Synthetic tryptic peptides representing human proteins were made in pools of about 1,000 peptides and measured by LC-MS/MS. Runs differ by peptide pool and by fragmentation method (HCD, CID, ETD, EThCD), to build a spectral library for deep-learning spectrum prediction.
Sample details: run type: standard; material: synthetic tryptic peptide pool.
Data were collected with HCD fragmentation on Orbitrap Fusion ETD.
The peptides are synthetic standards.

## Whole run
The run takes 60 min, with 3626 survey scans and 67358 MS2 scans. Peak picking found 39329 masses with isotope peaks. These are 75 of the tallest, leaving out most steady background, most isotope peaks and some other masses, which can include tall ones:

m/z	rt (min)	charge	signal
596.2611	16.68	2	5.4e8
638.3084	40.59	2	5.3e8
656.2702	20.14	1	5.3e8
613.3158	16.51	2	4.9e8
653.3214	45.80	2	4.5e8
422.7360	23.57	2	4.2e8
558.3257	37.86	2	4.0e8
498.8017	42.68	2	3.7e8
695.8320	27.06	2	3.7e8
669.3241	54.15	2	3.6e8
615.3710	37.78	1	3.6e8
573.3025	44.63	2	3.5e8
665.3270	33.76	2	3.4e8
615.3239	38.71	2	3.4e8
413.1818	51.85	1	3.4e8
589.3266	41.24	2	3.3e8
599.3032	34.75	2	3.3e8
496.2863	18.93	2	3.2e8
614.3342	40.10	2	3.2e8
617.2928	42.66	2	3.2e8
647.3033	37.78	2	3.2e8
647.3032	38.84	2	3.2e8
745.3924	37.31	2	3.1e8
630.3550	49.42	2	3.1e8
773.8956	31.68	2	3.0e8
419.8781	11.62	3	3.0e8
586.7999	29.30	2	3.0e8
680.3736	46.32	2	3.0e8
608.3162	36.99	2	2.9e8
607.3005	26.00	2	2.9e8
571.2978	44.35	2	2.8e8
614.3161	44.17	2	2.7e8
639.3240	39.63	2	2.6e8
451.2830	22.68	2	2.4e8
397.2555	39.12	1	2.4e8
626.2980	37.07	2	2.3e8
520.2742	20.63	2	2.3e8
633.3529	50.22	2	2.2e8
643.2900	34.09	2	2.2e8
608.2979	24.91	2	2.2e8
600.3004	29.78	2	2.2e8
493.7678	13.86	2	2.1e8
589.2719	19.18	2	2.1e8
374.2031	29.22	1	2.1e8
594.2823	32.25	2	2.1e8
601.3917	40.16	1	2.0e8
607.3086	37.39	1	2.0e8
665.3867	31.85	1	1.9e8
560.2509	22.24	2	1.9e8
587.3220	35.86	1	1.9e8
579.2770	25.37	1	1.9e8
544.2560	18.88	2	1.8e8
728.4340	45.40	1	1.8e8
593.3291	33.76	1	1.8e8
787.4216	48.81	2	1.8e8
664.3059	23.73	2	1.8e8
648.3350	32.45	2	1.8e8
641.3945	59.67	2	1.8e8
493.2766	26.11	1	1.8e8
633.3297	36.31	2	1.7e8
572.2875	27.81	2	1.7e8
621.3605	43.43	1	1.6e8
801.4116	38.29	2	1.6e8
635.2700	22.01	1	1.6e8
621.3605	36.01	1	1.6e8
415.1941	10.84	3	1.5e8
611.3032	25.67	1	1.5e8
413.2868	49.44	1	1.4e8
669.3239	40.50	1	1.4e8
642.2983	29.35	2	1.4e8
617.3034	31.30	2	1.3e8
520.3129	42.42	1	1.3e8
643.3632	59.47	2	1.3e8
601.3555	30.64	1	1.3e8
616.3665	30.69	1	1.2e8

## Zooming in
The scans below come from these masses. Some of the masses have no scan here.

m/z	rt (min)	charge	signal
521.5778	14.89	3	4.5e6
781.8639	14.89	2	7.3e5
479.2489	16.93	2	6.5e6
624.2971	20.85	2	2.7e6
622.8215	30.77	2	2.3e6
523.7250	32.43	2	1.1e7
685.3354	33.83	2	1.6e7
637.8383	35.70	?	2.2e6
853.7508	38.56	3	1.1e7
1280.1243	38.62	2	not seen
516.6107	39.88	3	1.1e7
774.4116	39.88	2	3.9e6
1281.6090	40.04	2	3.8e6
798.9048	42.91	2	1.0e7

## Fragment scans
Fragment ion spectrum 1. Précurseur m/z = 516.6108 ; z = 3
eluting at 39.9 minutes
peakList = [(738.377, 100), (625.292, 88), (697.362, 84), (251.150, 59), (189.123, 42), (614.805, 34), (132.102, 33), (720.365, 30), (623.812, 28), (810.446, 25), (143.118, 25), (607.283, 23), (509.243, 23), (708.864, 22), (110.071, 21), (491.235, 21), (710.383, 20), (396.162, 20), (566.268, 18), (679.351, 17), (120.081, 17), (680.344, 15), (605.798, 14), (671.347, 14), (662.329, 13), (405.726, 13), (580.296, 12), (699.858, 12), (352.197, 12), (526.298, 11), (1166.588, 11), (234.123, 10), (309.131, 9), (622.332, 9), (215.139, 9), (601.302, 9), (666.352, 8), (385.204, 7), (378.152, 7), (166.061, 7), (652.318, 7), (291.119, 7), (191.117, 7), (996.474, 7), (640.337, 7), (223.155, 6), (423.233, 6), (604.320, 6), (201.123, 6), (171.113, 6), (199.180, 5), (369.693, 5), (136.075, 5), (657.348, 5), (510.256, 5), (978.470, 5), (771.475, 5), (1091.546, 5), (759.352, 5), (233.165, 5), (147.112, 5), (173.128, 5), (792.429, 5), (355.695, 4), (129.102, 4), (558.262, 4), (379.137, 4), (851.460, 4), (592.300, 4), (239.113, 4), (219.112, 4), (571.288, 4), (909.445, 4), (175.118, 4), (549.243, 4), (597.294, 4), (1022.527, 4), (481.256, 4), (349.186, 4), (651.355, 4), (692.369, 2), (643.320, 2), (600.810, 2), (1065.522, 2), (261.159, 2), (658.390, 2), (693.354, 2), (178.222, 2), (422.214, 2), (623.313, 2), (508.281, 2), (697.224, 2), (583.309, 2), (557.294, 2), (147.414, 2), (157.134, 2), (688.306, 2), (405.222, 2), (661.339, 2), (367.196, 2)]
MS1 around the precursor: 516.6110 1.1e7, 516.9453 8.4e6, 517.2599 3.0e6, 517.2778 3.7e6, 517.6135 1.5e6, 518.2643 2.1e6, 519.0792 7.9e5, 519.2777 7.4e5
Peptide call: LHTASDLLGNHSLGL, 0.99
Explained peaks:
ion	m/z
Imm-H	110.071
y1	132.102
y2-H2O	171.113
int(SL-CO)	173.128
y2	189.123
int(SL)	201.123
a2	223.155
int(HT)	239.113
b2	251.150
int(GNH)	309.131
y7++	349.186
b3	352.197
b7++	369.693
int(GNHS)	396.162
b4-H2O	405.222
y8++	405.726
int(LGNH)	422.214
b4	423.233
y5	526.298
b11-H2O++	571.288
b11++	580.296
a6	597.294
b6-H2O	607.283
b12-H2O++	614.805
y6-H2O	622.332
y6-NH3	623.313
b12++	623.812
b6	625.292
y6	640.337
b13-H2O++	671.347
y7-H2O	679.351
y7-H2O isotope	680.344
y7	697.362
b14-H2O++	699.858
b14++	708.864
a7	710.383
b7-H2O	720.365
b7	738.377
y8-H2O	792.429
y8	810.446
b8	851.460
b10	1022.527

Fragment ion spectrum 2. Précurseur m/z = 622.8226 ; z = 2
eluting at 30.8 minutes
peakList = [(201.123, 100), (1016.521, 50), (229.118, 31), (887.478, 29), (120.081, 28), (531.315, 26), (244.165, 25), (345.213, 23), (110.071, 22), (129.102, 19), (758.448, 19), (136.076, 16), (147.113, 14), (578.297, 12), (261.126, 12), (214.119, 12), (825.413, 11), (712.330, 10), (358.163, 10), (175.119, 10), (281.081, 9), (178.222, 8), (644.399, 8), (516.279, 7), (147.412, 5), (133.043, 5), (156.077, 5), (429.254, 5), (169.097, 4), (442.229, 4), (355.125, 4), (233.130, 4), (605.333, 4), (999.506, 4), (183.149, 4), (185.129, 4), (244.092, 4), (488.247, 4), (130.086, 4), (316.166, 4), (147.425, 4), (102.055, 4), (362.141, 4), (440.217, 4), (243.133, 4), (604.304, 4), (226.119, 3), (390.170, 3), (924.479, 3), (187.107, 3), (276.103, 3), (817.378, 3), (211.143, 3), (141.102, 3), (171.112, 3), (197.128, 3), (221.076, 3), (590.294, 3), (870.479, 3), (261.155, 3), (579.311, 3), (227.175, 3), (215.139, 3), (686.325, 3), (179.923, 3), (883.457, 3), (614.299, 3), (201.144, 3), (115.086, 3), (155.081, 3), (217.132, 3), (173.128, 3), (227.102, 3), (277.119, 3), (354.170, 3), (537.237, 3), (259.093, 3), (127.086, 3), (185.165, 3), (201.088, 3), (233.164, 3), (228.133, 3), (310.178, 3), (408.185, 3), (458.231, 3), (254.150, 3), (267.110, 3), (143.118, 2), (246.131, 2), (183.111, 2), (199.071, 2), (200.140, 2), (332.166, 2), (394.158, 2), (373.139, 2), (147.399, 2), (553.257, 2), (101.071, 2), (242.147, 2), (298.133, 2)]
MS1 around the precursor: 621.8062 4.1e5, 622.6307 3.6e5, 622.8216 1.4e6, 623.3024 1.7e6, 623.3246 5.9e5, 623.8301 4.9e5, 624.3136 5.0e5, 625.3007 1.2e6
Peptide call: DIEENLSVTPK, 0.99
Explained peaks:
ion	m/z
Imm-E	102.055
y1-H2O	129.102
y1-NH3	130.086
y1	147.113
int(SV-H2O)	169.097
int(SV)	187.107
int(NL-CO)	200.140
a2	201.123
int(IE-CO)	215.139
int(NL)	228.133
b2	229.118
int(IE)	243.133
int(EN)	244.092
y2	244.165
int(EE)	259.093
y3	345.213
int(EEN-H2O)	355.125
b3	358.163
int(EEN)	373.139
y5	531.315
precursor-NH3++	614.299
y6	644.399
y7	758.448
y8	887.478
y9-NH3	999.506
y9	1016.521

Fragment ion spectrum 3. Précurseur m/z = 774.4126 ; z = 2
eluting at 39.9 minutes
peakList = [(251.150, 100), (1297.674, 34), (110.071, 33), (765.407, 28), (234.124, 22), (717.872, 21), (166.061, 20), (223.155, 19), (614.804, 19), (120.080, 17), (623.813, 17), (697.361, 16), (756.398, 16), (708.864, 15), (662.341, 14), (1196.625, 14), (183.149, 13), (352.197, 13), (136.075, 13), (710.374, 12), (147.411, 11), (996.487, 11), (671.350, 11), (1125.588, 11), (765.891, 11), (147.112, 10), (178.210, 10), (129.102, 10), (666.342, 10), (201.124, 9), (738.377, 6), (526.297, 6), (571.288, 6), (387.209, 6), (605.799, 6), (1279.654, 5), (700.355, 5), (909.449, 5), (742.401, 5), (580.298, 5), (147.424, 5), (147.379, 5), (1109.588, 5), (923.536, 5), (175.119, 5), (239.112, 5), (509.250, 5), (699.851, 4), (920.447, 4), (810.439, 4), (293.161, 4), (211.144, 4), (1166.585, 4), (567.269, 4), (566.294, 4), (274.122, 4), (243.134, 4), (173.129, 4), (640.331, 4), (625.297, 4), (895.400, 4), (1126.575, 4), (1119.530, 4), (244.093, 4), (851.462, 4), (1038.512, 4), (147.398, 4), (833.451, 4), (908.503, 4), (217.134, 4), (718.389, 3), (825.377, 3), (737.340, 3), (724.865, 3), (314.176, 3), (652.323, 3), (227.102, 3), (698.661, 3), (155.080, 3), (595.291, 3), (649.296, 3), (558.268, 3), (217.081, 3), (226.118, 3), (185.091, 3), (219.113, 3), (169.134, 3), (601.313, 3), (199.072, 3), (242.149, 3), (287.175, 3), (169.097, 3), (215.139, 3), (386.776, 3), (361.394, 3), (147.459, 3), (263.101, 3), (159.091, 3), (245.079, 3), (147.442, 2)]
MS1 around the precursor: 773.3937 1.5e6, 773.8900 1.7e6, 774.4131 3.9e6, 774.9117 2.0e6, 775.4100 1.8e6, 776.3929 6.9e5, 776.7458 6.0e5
The same neutral mass as scan 1, in a different charge state and at about the same time. The peaks in common include scan 1's b7, b8, b11++, b12++, b14++, y5, y7 and y8.
Peptide call: LHTASDLLGNHSLGL, 0.99
Explained peaks:
ion	m/z
Imm-H	110.071
int(SL-CO)	173.129
int(SL)	201.124
a2	223.155
int(HT)	239.112
b2	251.150
b3	352.197
y5	526.297
b11-H2O++	571.288
b11++	580.298
b12-H2O++	614.804
b12++	623.813
b6	625.297
b13-H2O++	671.350
y7	697.361
b14-H2O++	699.851
b14-NH3++	700.355
b14++	708.864
a7	710.374
y14++	717.872
b7	738.377
precursor-H2O++	765.407
precursor-NH3++	765.891
y8	810.439
b8-H2O	833.451
b8	851.462
y9	923.536
y11	1125.588
y11 isotope	1126.575
y12	1196.625
y13-H2O	1279.654
y13	1297.674

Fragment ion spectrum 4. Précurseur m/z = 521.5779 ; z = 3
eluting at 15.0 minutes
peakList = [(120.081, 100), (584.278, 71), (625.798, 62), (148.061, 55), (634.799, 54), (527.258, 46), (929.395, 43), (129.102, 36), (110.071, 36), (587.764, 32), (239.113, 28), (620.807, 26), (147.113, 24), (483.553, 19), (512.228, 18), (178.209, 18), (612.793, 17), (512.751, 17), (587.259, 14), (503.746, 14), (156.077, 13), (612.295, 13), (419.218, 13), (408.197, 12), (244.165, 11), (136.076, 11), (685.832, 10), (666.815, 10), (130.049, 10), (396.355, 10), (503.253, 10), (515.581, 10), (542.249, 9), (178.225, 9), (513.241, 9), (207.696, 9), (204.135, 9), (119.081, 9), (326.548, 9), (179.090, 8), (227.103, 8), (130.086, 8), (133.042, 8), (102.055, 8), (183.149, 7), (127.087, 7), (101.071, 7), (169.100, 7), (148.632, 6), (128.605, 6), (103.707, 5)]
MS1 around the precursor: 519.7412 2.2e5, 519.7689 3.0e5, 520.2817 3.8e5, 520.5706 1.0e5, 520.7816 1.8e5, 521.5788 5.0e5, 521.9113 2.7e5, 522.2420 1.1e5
Peptide call: THVRTQNSENTFE, 0.99
Explained peaks:
ion	m/z
Imm-Q	101.071
Imm-E	102.055
Imm-H	110.071
Imm-F	120.081
y1-H2O	130.049
y1	148.061
b2	239.113
b7++	419.218
precursor-H2O+++	515.581
b9++	527.258
b10++	584.278
b11-H2O++	625.798
b11++	634.799

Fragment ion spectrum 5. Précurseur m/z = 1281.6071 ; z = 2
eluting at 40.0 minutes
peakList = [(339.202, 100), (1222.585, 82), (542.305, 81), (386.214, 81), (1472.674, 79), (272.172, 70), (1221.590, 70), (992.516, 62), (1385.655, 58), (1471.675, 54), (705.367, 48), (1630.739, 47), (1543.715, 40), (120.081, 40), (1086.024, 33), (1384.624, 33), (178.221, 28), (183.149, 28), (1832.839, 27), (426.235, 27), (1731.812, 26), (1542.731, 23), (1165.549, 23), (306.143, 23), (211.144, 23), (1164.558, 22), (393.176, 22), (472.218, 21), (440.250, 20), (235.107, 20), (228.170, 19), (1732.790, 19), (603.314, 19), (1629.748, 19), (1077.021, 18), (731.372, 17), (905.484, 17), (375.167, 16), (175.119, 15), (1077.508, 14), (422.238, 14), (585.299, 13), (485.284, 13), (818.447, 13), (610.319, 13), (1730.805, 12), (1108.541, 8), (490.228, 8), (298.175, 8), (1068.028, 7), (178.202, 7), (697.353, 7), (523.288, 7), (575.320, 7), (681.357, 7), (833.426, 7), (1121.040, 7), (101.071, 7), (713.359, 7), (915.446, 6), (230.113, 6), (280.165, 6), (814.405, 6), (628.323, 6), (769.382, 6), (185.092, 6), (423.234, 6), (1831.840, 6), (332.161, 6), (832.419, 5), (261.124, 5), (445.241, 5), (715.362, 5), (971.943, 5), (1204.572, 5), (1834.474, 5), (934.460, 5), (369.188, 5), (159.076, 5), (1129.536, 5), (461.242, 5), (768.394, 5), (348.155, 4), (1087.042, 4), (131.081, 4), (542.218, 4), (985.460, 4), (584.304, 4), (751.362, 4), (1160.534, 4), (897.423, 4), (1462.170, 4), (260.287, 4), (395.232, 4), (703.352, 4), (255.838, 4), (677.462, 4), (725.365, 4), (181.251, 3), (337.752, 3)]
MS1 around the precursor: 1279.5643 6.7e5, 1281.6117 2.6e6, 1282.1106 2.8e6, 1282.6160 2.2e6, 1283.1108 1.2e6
Peptide call: SAFSPLQTTSASYGGDSSLYGVNPR, 0.99
Explained peaks:
ion	m/z
Imm-Q	101.071
Imm-F	120.081
a2	131.081
b2	159.076
y1	175.119
int(PL-CO)	183.149
int(SP)	185.092
int(PL)	211.144
int(QT)	230.113
int(FS)	235.107
y2	272.172
int(SPL-H2O)	280.165
int(SPL)	298.175
b3	306.143
int(FSP)	332.161
int(PLQ)	339.202
y3-NH3	369.188
b4-H2O	375.167
y3	386.214
b4	393.176
int(SPLQ)	426.235
int(PLQT)	440.250
int(FSPL)	445.241
b5-H2O	472.218
y4	485.284
b5	490.228
y5	542.305
a6	575.320
b6-H2O	585.299
b6	603.314
int(PLQTTS)	628.323
y6	705.367
b7-H2O	713.359
b7	731.372
b8-H2O	814.405
y7	818.447
b8	832.419
y8	905.484
b9-H2O	915.446
y19-NH3++	971.943
y9	992.516
y21-NH3++	1077.021
y21-NH3++ isotope	1077.508
y11	1164.558
y11 isotope	1165.549
y12	1221.590
y12 isotope	1222.585
y14	1471.675
y14 isotope	1472.674
y15	1542.731
y15 isotope	1543.715
y16	1629.748
y17	1730.805
y17 isotope	1731.812
y17 2nd isotope	1732.790
y18	1831.840

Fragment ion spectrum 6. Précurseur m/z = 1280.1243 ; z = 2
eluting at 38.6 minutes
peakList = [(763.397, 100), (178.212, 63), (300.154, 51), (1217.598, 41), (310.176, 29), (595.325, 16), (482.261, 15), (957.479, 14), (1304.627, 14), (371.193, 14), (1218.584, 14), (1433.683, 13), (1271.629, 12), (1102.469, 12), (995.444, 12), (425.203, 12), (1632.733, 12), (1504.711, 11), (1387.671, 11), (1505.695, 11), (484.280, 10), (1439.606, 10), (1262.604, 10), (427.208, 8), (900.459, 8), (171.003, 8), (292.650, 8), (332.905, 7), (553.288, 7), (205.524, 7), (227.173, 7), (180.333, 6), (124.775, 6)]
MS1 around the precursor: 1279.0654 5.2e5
Peptide call: GEILASLQDGAAESPYGHPAGIDYK, 0.98
Explained peaks:
ion	m/z
int(IL)	227.173
b3	300.154
y2	310.176
y3	425.203
b5	484.280
y7	763.397
y8	900.459
y9	957.479
y11	1217.598
y11 isotope	1218.584
y12	1304.627
y13	1433.683
y14	1504.711
y14 isotope	1505.695

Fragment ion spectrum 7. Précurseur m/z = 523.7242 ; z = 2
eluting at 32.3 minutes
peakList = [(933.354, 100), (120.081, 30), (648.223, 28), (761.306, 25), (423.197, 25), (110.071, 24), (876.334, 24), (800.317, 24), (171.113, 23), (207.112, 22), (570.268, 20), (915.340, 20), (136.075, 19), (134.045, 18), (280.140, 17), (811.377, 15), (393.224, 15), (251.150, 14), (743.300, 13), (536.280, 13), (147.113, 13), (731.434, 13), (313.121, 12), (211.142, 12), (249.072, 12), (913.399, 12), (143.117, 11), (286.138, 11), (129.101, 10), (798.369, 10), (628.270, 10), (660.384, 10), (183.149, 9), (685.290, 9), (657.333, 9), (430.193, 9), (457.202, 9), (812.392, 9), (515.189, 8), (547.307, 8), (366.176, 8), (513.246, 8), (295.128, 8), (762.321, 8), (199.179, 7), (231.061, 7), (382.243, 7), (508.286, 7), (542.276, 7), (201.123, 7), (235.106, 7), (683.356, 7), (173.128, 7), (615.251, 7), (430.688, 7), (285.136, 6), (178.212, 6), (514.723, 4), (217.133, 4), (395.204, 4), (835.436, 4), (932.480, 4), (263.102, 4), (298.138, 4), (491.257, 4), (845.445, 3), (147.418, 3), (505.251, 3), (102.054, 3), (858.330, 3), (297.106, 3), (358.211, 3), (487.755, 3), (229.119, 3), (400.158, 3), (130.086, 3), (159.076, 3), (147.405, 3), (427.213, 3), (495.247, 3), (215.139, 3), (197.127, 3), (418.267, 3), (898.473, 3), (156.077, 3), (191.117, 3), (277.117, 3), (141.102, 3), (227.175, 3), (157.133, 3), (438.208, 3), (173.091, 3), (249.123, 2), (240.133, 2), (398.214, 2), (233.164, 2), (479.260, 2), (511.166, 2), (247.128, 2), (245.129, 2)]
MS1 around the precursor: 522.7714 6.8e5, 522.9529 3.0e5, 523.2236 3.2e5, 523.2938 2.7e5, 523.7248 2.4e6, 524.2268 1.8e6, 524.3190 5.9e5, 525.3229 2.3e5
Peptide call: LGDIHFDDD, 0.99
Explained peaks:
ion	m/z
Imm-H	110.071
Imm-F	120.081
y1	134.045
a2	143.117
b2	171.113
int(DI-CO)	201.123
int(DI)	229.119
y2-H2O	231.061
int(FD-CO)	235.106
y2	249.072
int(IH)	251.150
int(FD)	263.102
int(HF)	285.136
b3	286.138
int(DIH)	366.176
int(IHF)	398.214
int(HFD)	400.158
int(GDIH)	423.197
b8++	457.202
a5	508.286
y4	511.166
int(DIHF)	513.246
precursor-H2O++	514.723
int(HFDD)	515.189
b5	536.280
y5	648.223
b6	683.356
y6-H2O	743.300
y6	761.306
y6 isotope	762.321
b7	798.369
y7-H2O	858.330
y7	876.334
b8	913.399
y8-H2O	915.340
y8	933.354

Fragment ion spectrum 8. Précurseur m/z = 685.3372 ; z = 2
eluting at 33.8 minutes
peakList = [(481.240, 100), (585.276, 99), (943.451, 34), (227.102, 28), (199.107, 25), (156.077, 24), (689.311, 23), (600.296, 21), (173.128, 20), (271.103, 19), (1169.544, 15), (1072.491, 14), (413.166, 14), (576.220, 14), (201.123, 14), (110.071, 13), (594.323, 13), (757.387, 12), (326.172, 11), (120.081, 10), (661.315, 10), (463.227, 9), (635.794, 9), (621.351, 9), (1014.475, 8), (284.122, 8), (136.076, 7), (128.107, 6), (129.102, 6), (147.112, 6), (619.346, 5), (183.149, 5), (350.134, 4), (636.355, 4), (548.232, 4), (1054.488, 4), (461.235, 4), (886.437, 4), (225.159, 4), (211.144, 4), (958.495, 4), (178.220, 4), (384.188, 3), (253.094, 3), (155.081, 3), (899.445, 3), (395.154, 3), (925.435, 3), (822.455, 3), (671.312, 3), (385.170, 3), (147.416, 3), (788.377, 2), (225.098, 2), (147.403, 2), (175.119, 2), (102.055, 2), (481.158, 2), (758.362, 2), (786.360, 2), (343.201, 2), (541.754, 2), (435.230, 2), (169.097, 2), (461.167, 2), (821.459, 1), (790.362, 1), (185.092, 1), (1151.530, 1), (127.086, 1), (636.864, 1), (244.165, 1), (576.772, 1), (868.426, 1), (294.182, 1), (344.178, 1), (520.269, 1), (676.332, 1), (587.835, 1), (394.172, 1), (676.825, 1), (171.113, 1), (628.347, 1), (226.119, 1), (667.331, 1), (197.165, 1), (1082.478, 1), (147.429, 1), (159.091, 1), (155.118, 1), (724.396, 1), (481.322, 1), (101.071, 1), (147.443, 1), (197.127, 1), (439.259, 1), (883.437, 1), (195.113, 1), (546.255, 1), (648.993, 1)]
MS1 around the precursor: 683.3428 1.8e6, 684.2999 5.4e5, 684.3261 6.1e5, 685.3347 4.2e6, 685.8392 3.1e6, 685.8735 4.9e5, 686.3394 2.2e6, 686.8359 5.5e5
Peptide call: VTPEGEYIPLDH, 0.99
Explained peaks:
ion	m/z
Imm-E	102.055
Imm-H	110.071
Imm-Y	136.076
y1	156.077
int(TP-CO)	171.113
a2	173.128
int(IP-CO)	183.149
int(TP)	199.107
b2	201.123
int(IP)	211.144
int(PE)	227.102
y2-H2O	253.094
y2	271.103
int(PEG)	284.122
int(PLD)	326.172
int(GEY)	350.134
y3	384.188
int(TPEG)	385.170
int(PEGE)	413.166
int(IPLD)	439.259
y4-H2O	463.227
y4	481.240
y10++	585.276
y5	594.323
y11++	635.794
precursor-H2O++	676.332
precursor-NH3++	676.825
int(PEGEYI)	689.311
y6	757.387
y7-H2O	868.426
y7	886.437
y8-H2O	925.435
y8	943.451
y9-H2O	1054.488
y9	1072.491
y10-H2O	1151.530
y10	1169.544

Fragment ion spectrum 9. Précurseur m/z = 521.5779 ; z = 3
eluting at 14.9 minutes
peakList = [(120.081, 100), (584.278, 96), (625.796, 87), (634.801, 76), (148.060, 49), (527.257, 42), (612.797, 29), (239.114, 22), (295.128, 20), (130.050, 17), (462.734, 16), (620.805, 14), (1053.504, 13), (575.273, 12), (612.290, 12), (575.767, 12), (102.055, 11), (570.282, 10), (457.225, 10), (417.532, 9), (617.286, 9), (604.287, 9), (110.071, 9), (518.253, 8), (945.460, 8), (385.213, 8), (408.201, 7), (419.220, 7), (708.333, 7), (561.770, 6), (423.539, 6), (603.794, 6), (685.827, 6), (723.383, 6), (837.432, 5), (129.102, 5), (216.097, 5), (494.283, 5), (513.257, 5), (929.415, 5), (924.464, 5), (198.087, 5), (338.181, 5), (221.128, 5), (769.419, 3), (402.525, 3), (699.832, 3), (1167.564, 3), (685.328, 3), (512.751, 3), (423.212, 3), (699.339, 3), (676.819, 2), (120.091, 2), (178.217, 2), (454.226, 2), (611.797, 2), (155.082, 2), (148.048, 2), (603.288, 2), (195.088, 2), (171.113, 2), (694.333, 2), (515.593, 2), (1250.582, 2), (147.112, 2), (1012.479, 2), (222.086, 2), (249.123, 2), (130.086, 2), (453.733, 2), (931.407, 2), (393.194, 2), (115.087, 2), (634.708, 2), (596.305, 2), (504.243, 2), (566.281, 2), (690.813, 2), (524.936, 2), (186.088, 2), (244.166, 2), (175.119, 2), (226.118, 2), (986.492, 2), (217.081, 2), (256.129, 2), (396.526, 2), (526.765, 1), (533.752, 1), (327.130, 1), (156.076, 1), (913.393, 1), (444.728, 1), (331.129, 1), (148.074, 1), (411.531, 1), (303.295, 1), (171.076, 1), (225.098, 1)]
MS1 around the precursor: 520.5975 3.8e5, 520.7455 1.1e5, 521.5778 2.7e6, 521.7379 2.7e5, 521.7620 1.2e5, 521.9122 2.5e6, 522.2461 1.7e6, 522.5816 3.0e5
Same precursor as scan 4 and at about the same time. Shared peaks include that scan's b2, b7++, b9++, b10++, b11++ and y1.
Peptide call: THVRTQNSENTFE, 0.99
Explained peaks:
ion	m/z
Imm-E	102.055
Imm-H	110.071
Imm-F	120.081
y1-H2O	130.050
y1	148.060
int(NT-H2O)	198.087
int(NT)	216.097
int(SE)	217.081
int(TF-CO)	221.128
b2	239.114
int(TF)	249.123
y2	295.128
int(NSE)	331.129
b3	338.181
b7++	419.220
b8-H2O++	453.733
b8-NH3++	454.226
b8++	462.734
b4	494.283
b9-H2O++	518.253
b9++	527.257
b10-H2O++	575.273
b10-NH3++	575.767
b10++	584.278
b11-H2O++	625.796
b11++	634.801
b12++	708.333
b6	723.383
b7	837.432
b8	924.464
b9	1053.504
b11-H2O	1250.582

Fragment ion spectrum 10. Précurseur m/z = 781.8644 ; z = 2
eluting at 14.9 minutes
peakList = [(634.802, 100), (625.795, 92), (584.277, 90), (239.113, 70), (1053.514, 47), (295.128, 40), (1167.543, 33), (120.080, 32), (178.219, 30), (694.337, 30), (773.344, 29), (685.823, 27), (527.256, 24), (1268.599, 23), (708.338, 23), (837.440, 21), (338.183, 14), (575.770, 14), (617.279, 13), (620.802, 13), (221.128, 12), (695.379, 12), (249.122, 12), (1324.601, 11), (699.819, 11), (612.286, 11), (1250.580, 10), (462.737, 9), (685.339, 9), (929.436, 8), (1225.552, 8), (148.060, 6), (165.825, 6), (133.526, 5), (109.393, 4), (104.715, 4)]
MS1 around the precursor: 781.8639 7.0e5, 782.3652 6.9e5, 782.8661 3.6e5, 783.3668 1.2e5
Same neutral mass as scan 4, in a different charge state and at about the same time. The peaks in common include that scan's b2, b9++, b10++, b11++ and y1.
Peptide call: THVRTQNSENTFE, 0.99
Explained peaks:
ion	m/z
Imm-F	120.080
y1	148.060
int(TF-CO)	221.128
b2	239.113
int(TF)	249.122
y2	295.128
b3	338.183
b8++	462.737
b9++	527.256
b10-NH3++	575.770
b10++	584.277
b11-H2O++	625.795
b11++	634.802
b12-NH3++	699.819
b12++	708.338
precursor-NH3++	773.344
b7	837.440
b9	1053.514
b10	1167.543
y10	1225.552
b11-H2O	1250.580
b11	1268.599
y11	1324.601

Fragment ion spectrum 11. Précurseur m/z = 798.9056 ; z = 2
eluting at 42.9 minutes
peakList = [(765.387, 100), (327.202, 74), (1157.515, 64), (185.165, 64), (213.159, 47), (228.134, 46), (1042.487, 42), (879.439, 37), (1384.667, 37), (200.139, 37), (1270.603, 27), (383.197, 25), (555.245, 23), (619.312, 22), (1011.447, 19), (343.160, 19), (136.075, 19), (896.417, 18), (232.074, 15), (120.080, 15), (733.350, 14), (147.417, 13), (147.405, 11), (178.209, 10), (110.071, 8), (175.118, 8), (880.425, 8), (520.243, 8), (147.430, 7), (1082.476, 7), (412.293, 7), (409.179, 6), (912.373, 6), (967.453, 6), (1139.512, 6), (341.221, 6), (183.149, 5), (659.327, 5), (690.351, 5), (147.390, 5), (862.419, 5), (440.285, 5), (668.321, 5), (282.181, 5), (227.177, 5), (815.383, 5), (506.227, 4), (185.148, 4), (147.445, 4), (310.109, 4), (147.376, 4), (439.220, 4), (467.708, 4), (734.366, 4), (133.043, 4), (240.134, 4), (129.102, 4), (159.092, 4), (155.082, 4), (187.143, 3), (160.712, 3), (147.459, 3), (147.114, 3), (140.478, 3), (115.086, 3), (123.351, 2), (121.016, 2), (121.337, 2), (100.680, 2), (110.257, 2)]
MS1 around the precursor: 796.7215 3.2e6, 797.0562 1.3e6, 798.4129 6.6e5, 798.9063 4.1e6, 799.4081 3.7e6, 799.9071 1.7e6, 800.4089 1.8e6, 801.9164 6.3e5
Peptide call: VLNLDYNPLGDHVAG, 0.99
Explained peaks:
ion	m/z
Imm-H	110.071
Imm-Y	136.075
a2	185.165
b2	213.159
y3-H2O	228.134
int(GDH)	310.109
b3	327.202
int(LNL)	341.221
int(NLD)	343.160
y4	383.197
int(GDHV)	409.179
a4	412.293
b4	440.285
int(NLDY)	506.227
int(PLGDH)	520.243
y6	555.245
int(PLGDHV)	619.312
y7	668.321
y8	765.387
b7-NH3	815.383
y9-NH3	862.419
y9	879.439
y10	1042.487
y11-H2O	1139.512
y11	1157.515
y12	1270.603
y13	1384.667

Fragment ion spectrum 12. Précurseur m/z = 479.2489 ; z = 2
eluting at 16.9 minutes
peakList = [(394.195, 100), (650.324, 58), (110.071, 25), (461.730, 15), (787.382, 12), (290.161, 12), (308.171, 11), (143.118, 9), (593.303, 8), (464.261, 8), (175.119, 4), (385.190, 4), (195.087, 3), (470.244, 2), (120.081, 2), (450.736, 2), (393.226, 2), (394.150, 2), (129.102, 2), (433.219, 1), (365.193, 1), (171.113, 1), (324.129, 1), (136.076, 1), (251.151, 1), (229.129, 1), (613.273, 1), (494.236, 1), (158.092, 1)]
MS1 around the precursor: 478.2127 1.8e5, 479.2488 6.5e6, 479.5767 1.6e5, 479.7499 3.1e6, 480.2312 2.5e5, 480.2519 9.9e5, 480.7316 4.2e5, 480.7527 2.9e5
Peptide call: GIHGEAFAR, 0.99
Explained peaks:
ion	m/z
Imm-H	110.071
Imm-F	120.081
a2	143.118
y1-NH3	158.092
b2	171.113
y1	175.119
int(HG)	195.087
y2-NH3	229.129
int(IH)	251.151
b3-H2O	290.161
b3	308.171
int(HGE)	324.129
b4	365.193
y7-H2O++	385.190
y3	393.226
y7++	394.195
y8++	450.736
y4	464.261
precursor-H2O++	470.244
b5	494.236
y5	593.303
y6	650.324
y7	787.382

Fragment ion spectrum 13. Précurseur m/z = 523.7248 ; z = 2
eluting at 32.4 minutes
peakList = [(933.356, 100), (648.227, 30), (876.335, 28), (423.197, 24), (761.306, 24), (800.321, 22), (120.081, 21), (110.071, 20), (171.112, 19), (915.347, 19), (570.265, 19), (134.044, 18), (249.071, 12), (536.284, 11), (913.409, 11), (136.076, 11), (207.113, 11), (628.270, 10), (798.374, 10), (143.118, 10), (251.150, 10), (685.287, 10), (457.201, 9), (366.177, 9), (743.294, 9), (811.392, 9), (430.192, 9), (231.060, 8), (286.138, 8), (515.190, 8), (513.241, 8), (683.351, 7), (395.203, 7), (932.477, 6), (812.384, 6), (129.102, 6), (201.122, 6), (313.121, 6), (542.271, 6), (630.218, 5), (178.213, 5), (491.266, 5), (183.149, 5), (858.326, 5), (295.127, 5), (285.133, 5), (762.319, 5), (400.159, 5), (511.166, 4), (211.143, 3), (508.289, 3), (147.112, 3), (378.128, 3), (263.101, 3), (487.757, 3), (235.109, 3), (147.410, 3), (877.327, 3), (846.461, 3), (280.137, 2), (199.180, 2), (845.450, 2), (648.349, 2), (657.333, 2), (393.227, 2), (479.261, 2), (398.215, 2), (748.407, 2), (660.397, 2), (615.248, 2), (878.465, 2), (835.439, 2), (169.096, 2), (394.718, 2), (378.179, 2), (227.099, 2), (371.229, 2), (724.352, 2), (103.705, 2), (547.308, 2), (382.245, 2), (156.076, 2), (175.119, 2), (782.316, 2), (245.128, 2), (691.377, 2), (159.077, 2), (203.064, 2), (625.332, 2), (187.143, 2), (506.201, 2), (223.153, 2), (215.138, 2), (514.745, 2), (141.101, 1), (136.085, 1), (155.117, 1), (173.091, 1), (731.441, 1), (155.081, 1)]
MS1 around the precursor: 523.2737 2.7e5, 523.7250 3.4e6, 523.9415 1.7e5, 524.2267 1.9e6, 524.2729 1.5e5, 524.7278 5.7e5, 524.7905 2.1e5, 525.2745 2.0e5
The same precursor as scan 7 and at about the same time. The peaks in common include scan 7's b8++, y1, y2, y4, y5, y6, y7 and y8.
Peptide call: LGDIHFDDD, 0.99
Explained peaks:
ion	m/z
Imm-H	110.071
Imm-F	120.081
y1	134.044
a2	143.118
b2	171.112
int(IH-CO)	223.153
y2-H2O	231.060
int(FD-CO)	235.109
y2	249.071
int(IH)	251.150
int(FD)	263.101
int(HF)	285.133
b3	286.138
int(DIH)	366.177
int(FDD)	378.128
int(IHF)	398.215
int(HFD)	400.159
int(GDIH)	423.197
b8++	457.201
a5	508.289
y4	511.166
int(DIHF)	513.241
int(HFDD)	515.190
b5	536.284
y5-H2O	630.218
y5	648.227
b6	683.351
y6-H2O	743.294
y6	761.306
y6 isotope	762.319
b7	798.374
y7-H2O	858.326
y7	876.335
y7 isotope	877.327
b8	913.409
y8-H2O	915.347
y8	933.356

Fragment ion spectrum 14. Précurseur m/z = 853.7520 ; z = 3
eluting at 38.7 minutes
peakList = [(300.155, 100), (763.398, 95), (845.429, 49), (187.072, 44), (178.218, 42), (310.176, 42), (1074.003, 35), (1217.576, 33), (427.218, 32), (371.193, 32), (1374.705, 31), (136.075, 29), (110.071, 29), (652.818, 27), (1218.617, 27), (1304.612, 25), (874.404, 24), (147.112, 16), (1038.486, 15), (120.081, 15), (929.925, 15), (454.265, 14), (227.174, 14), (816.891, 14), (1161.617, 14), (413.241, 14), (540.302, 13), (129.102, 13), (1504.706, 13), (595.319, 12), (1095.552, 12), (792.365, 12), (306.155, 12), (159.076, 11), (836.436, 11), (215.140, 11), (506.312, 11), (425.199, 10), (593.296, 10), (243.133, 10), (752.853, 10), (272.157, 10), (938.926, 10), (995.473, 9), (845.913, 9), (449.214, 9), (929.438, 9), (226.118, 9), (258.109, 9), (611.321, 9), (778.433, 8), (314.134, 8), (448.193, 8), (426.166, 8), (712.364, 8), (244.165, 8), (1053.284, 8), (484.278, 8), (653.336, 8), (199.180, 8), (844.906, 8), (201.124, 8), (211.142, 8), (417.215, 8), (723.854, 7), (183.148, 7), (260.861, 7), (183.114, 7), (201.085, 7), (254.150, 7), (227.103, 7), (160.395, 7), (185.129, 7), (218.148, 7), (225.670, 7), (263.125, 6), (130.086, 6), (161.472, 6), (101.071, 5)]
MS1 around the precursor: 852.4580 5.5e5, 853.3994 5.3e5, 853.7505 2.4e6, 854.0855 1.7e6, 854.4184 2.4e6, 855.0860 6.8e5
The same neutral mass as scan 6, in a different charge state and at about the same time. The peaks in common include that scan's b3, b5, y2, y3, y7, y11, y12 and y14.
Peptide call: GEILASLQDGAAESPYGHPAGIDYK, 0.99
Explained peaks:
ion	m/z
Imm-Q	101.071
Imm-H	110.071
y1-H2O	129.102
y1-NH3	130.086
Imm-Y	136.075
y1	147.112
a2	159.076
int(SL-H2O)	183.114
int(LA)	185.129
b2	187.072
int(IL-CO)	199.180
int(AE)	201.085
int(SL)	201.124
int(EI-CO)	215.140
int(PAG)	226.118
int(IL)	227.174
int(EI)	243.133
a3	272.157
b3	300.155
int(HPA)	306.155
y2	310.176
int(ESP)	314.134
b4	413.241
y3	425.199
b5	484.278
y5	595.319
y12++	652.818
y14++	752.853
y7	763.398
y16++	816.891
y17++	874.404
y18-H2O++	929.438
y18-NH3++	929.925
b19-NH3++	938.926
y20++	1038.486
y21++	1074.003
y11	1217.576
y12	1304.612
y14	1504.706

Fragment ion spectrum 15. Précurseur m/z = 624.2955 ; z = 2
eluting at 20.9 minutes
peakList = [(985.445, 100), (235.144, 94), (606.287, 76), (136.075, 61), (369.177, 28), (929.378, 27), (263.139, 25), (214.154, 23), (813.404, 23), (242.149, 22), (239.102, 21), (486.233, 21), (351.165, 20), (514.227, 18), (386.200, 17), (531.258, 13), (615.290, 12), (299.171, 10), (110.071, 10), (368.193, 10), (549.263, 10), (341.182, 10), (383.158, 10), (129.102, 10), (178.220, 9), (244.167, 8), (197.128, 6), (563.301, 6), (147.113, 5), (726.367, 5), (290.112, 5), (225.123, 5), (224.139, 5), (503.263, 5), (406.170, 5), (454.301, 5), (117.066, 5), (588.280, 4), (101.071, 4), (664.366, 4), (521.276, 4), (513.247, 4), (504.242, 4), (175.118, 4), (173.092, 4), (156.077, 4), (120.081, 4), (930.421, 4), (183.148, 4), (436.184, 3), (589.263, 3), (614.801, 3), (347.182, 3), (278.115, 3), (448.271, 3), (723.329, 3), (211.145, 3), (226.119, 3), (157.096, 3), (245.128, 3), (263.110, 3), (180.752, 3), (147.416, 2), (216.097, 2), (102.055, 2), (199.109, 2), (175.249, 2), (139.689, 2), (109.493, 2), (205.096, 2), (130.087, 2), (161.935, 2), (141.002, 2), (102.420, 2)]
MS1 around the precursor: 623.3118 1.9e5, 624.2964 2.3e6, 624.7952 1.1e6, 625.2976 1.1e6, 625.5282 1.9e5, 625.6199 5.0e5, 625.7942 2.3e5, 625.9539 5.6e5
Peptide call: none found

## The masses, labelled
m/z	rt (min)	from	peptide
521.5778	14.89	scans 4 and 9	THVRTQNSENTFE
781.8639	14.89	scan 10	THVRTQNSENTFE
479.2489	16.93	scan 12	GIHGEAFAR
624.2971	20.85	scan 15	unknown
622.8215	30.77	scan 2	DIEENLSVTPK
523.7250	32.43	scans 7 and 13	LGDIHFDDD
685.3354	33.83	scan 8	VTPEGEYIPLDH
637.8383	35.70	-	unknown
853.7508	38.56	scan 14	GEILASLQDGAAESPYGHPAGIDYK
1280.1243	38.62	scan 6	GEILASLQDGAAESPYGHPAGIDYK
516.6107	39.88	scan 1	LHTASDLLGNHSLGL
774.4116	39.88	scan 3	LHTASDLLGNHSLGL
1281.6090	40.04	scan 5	SAFSPLQTTSASYGGDSSLYGVNPR
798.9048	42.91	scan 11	VLNLDYNPLGDHVAG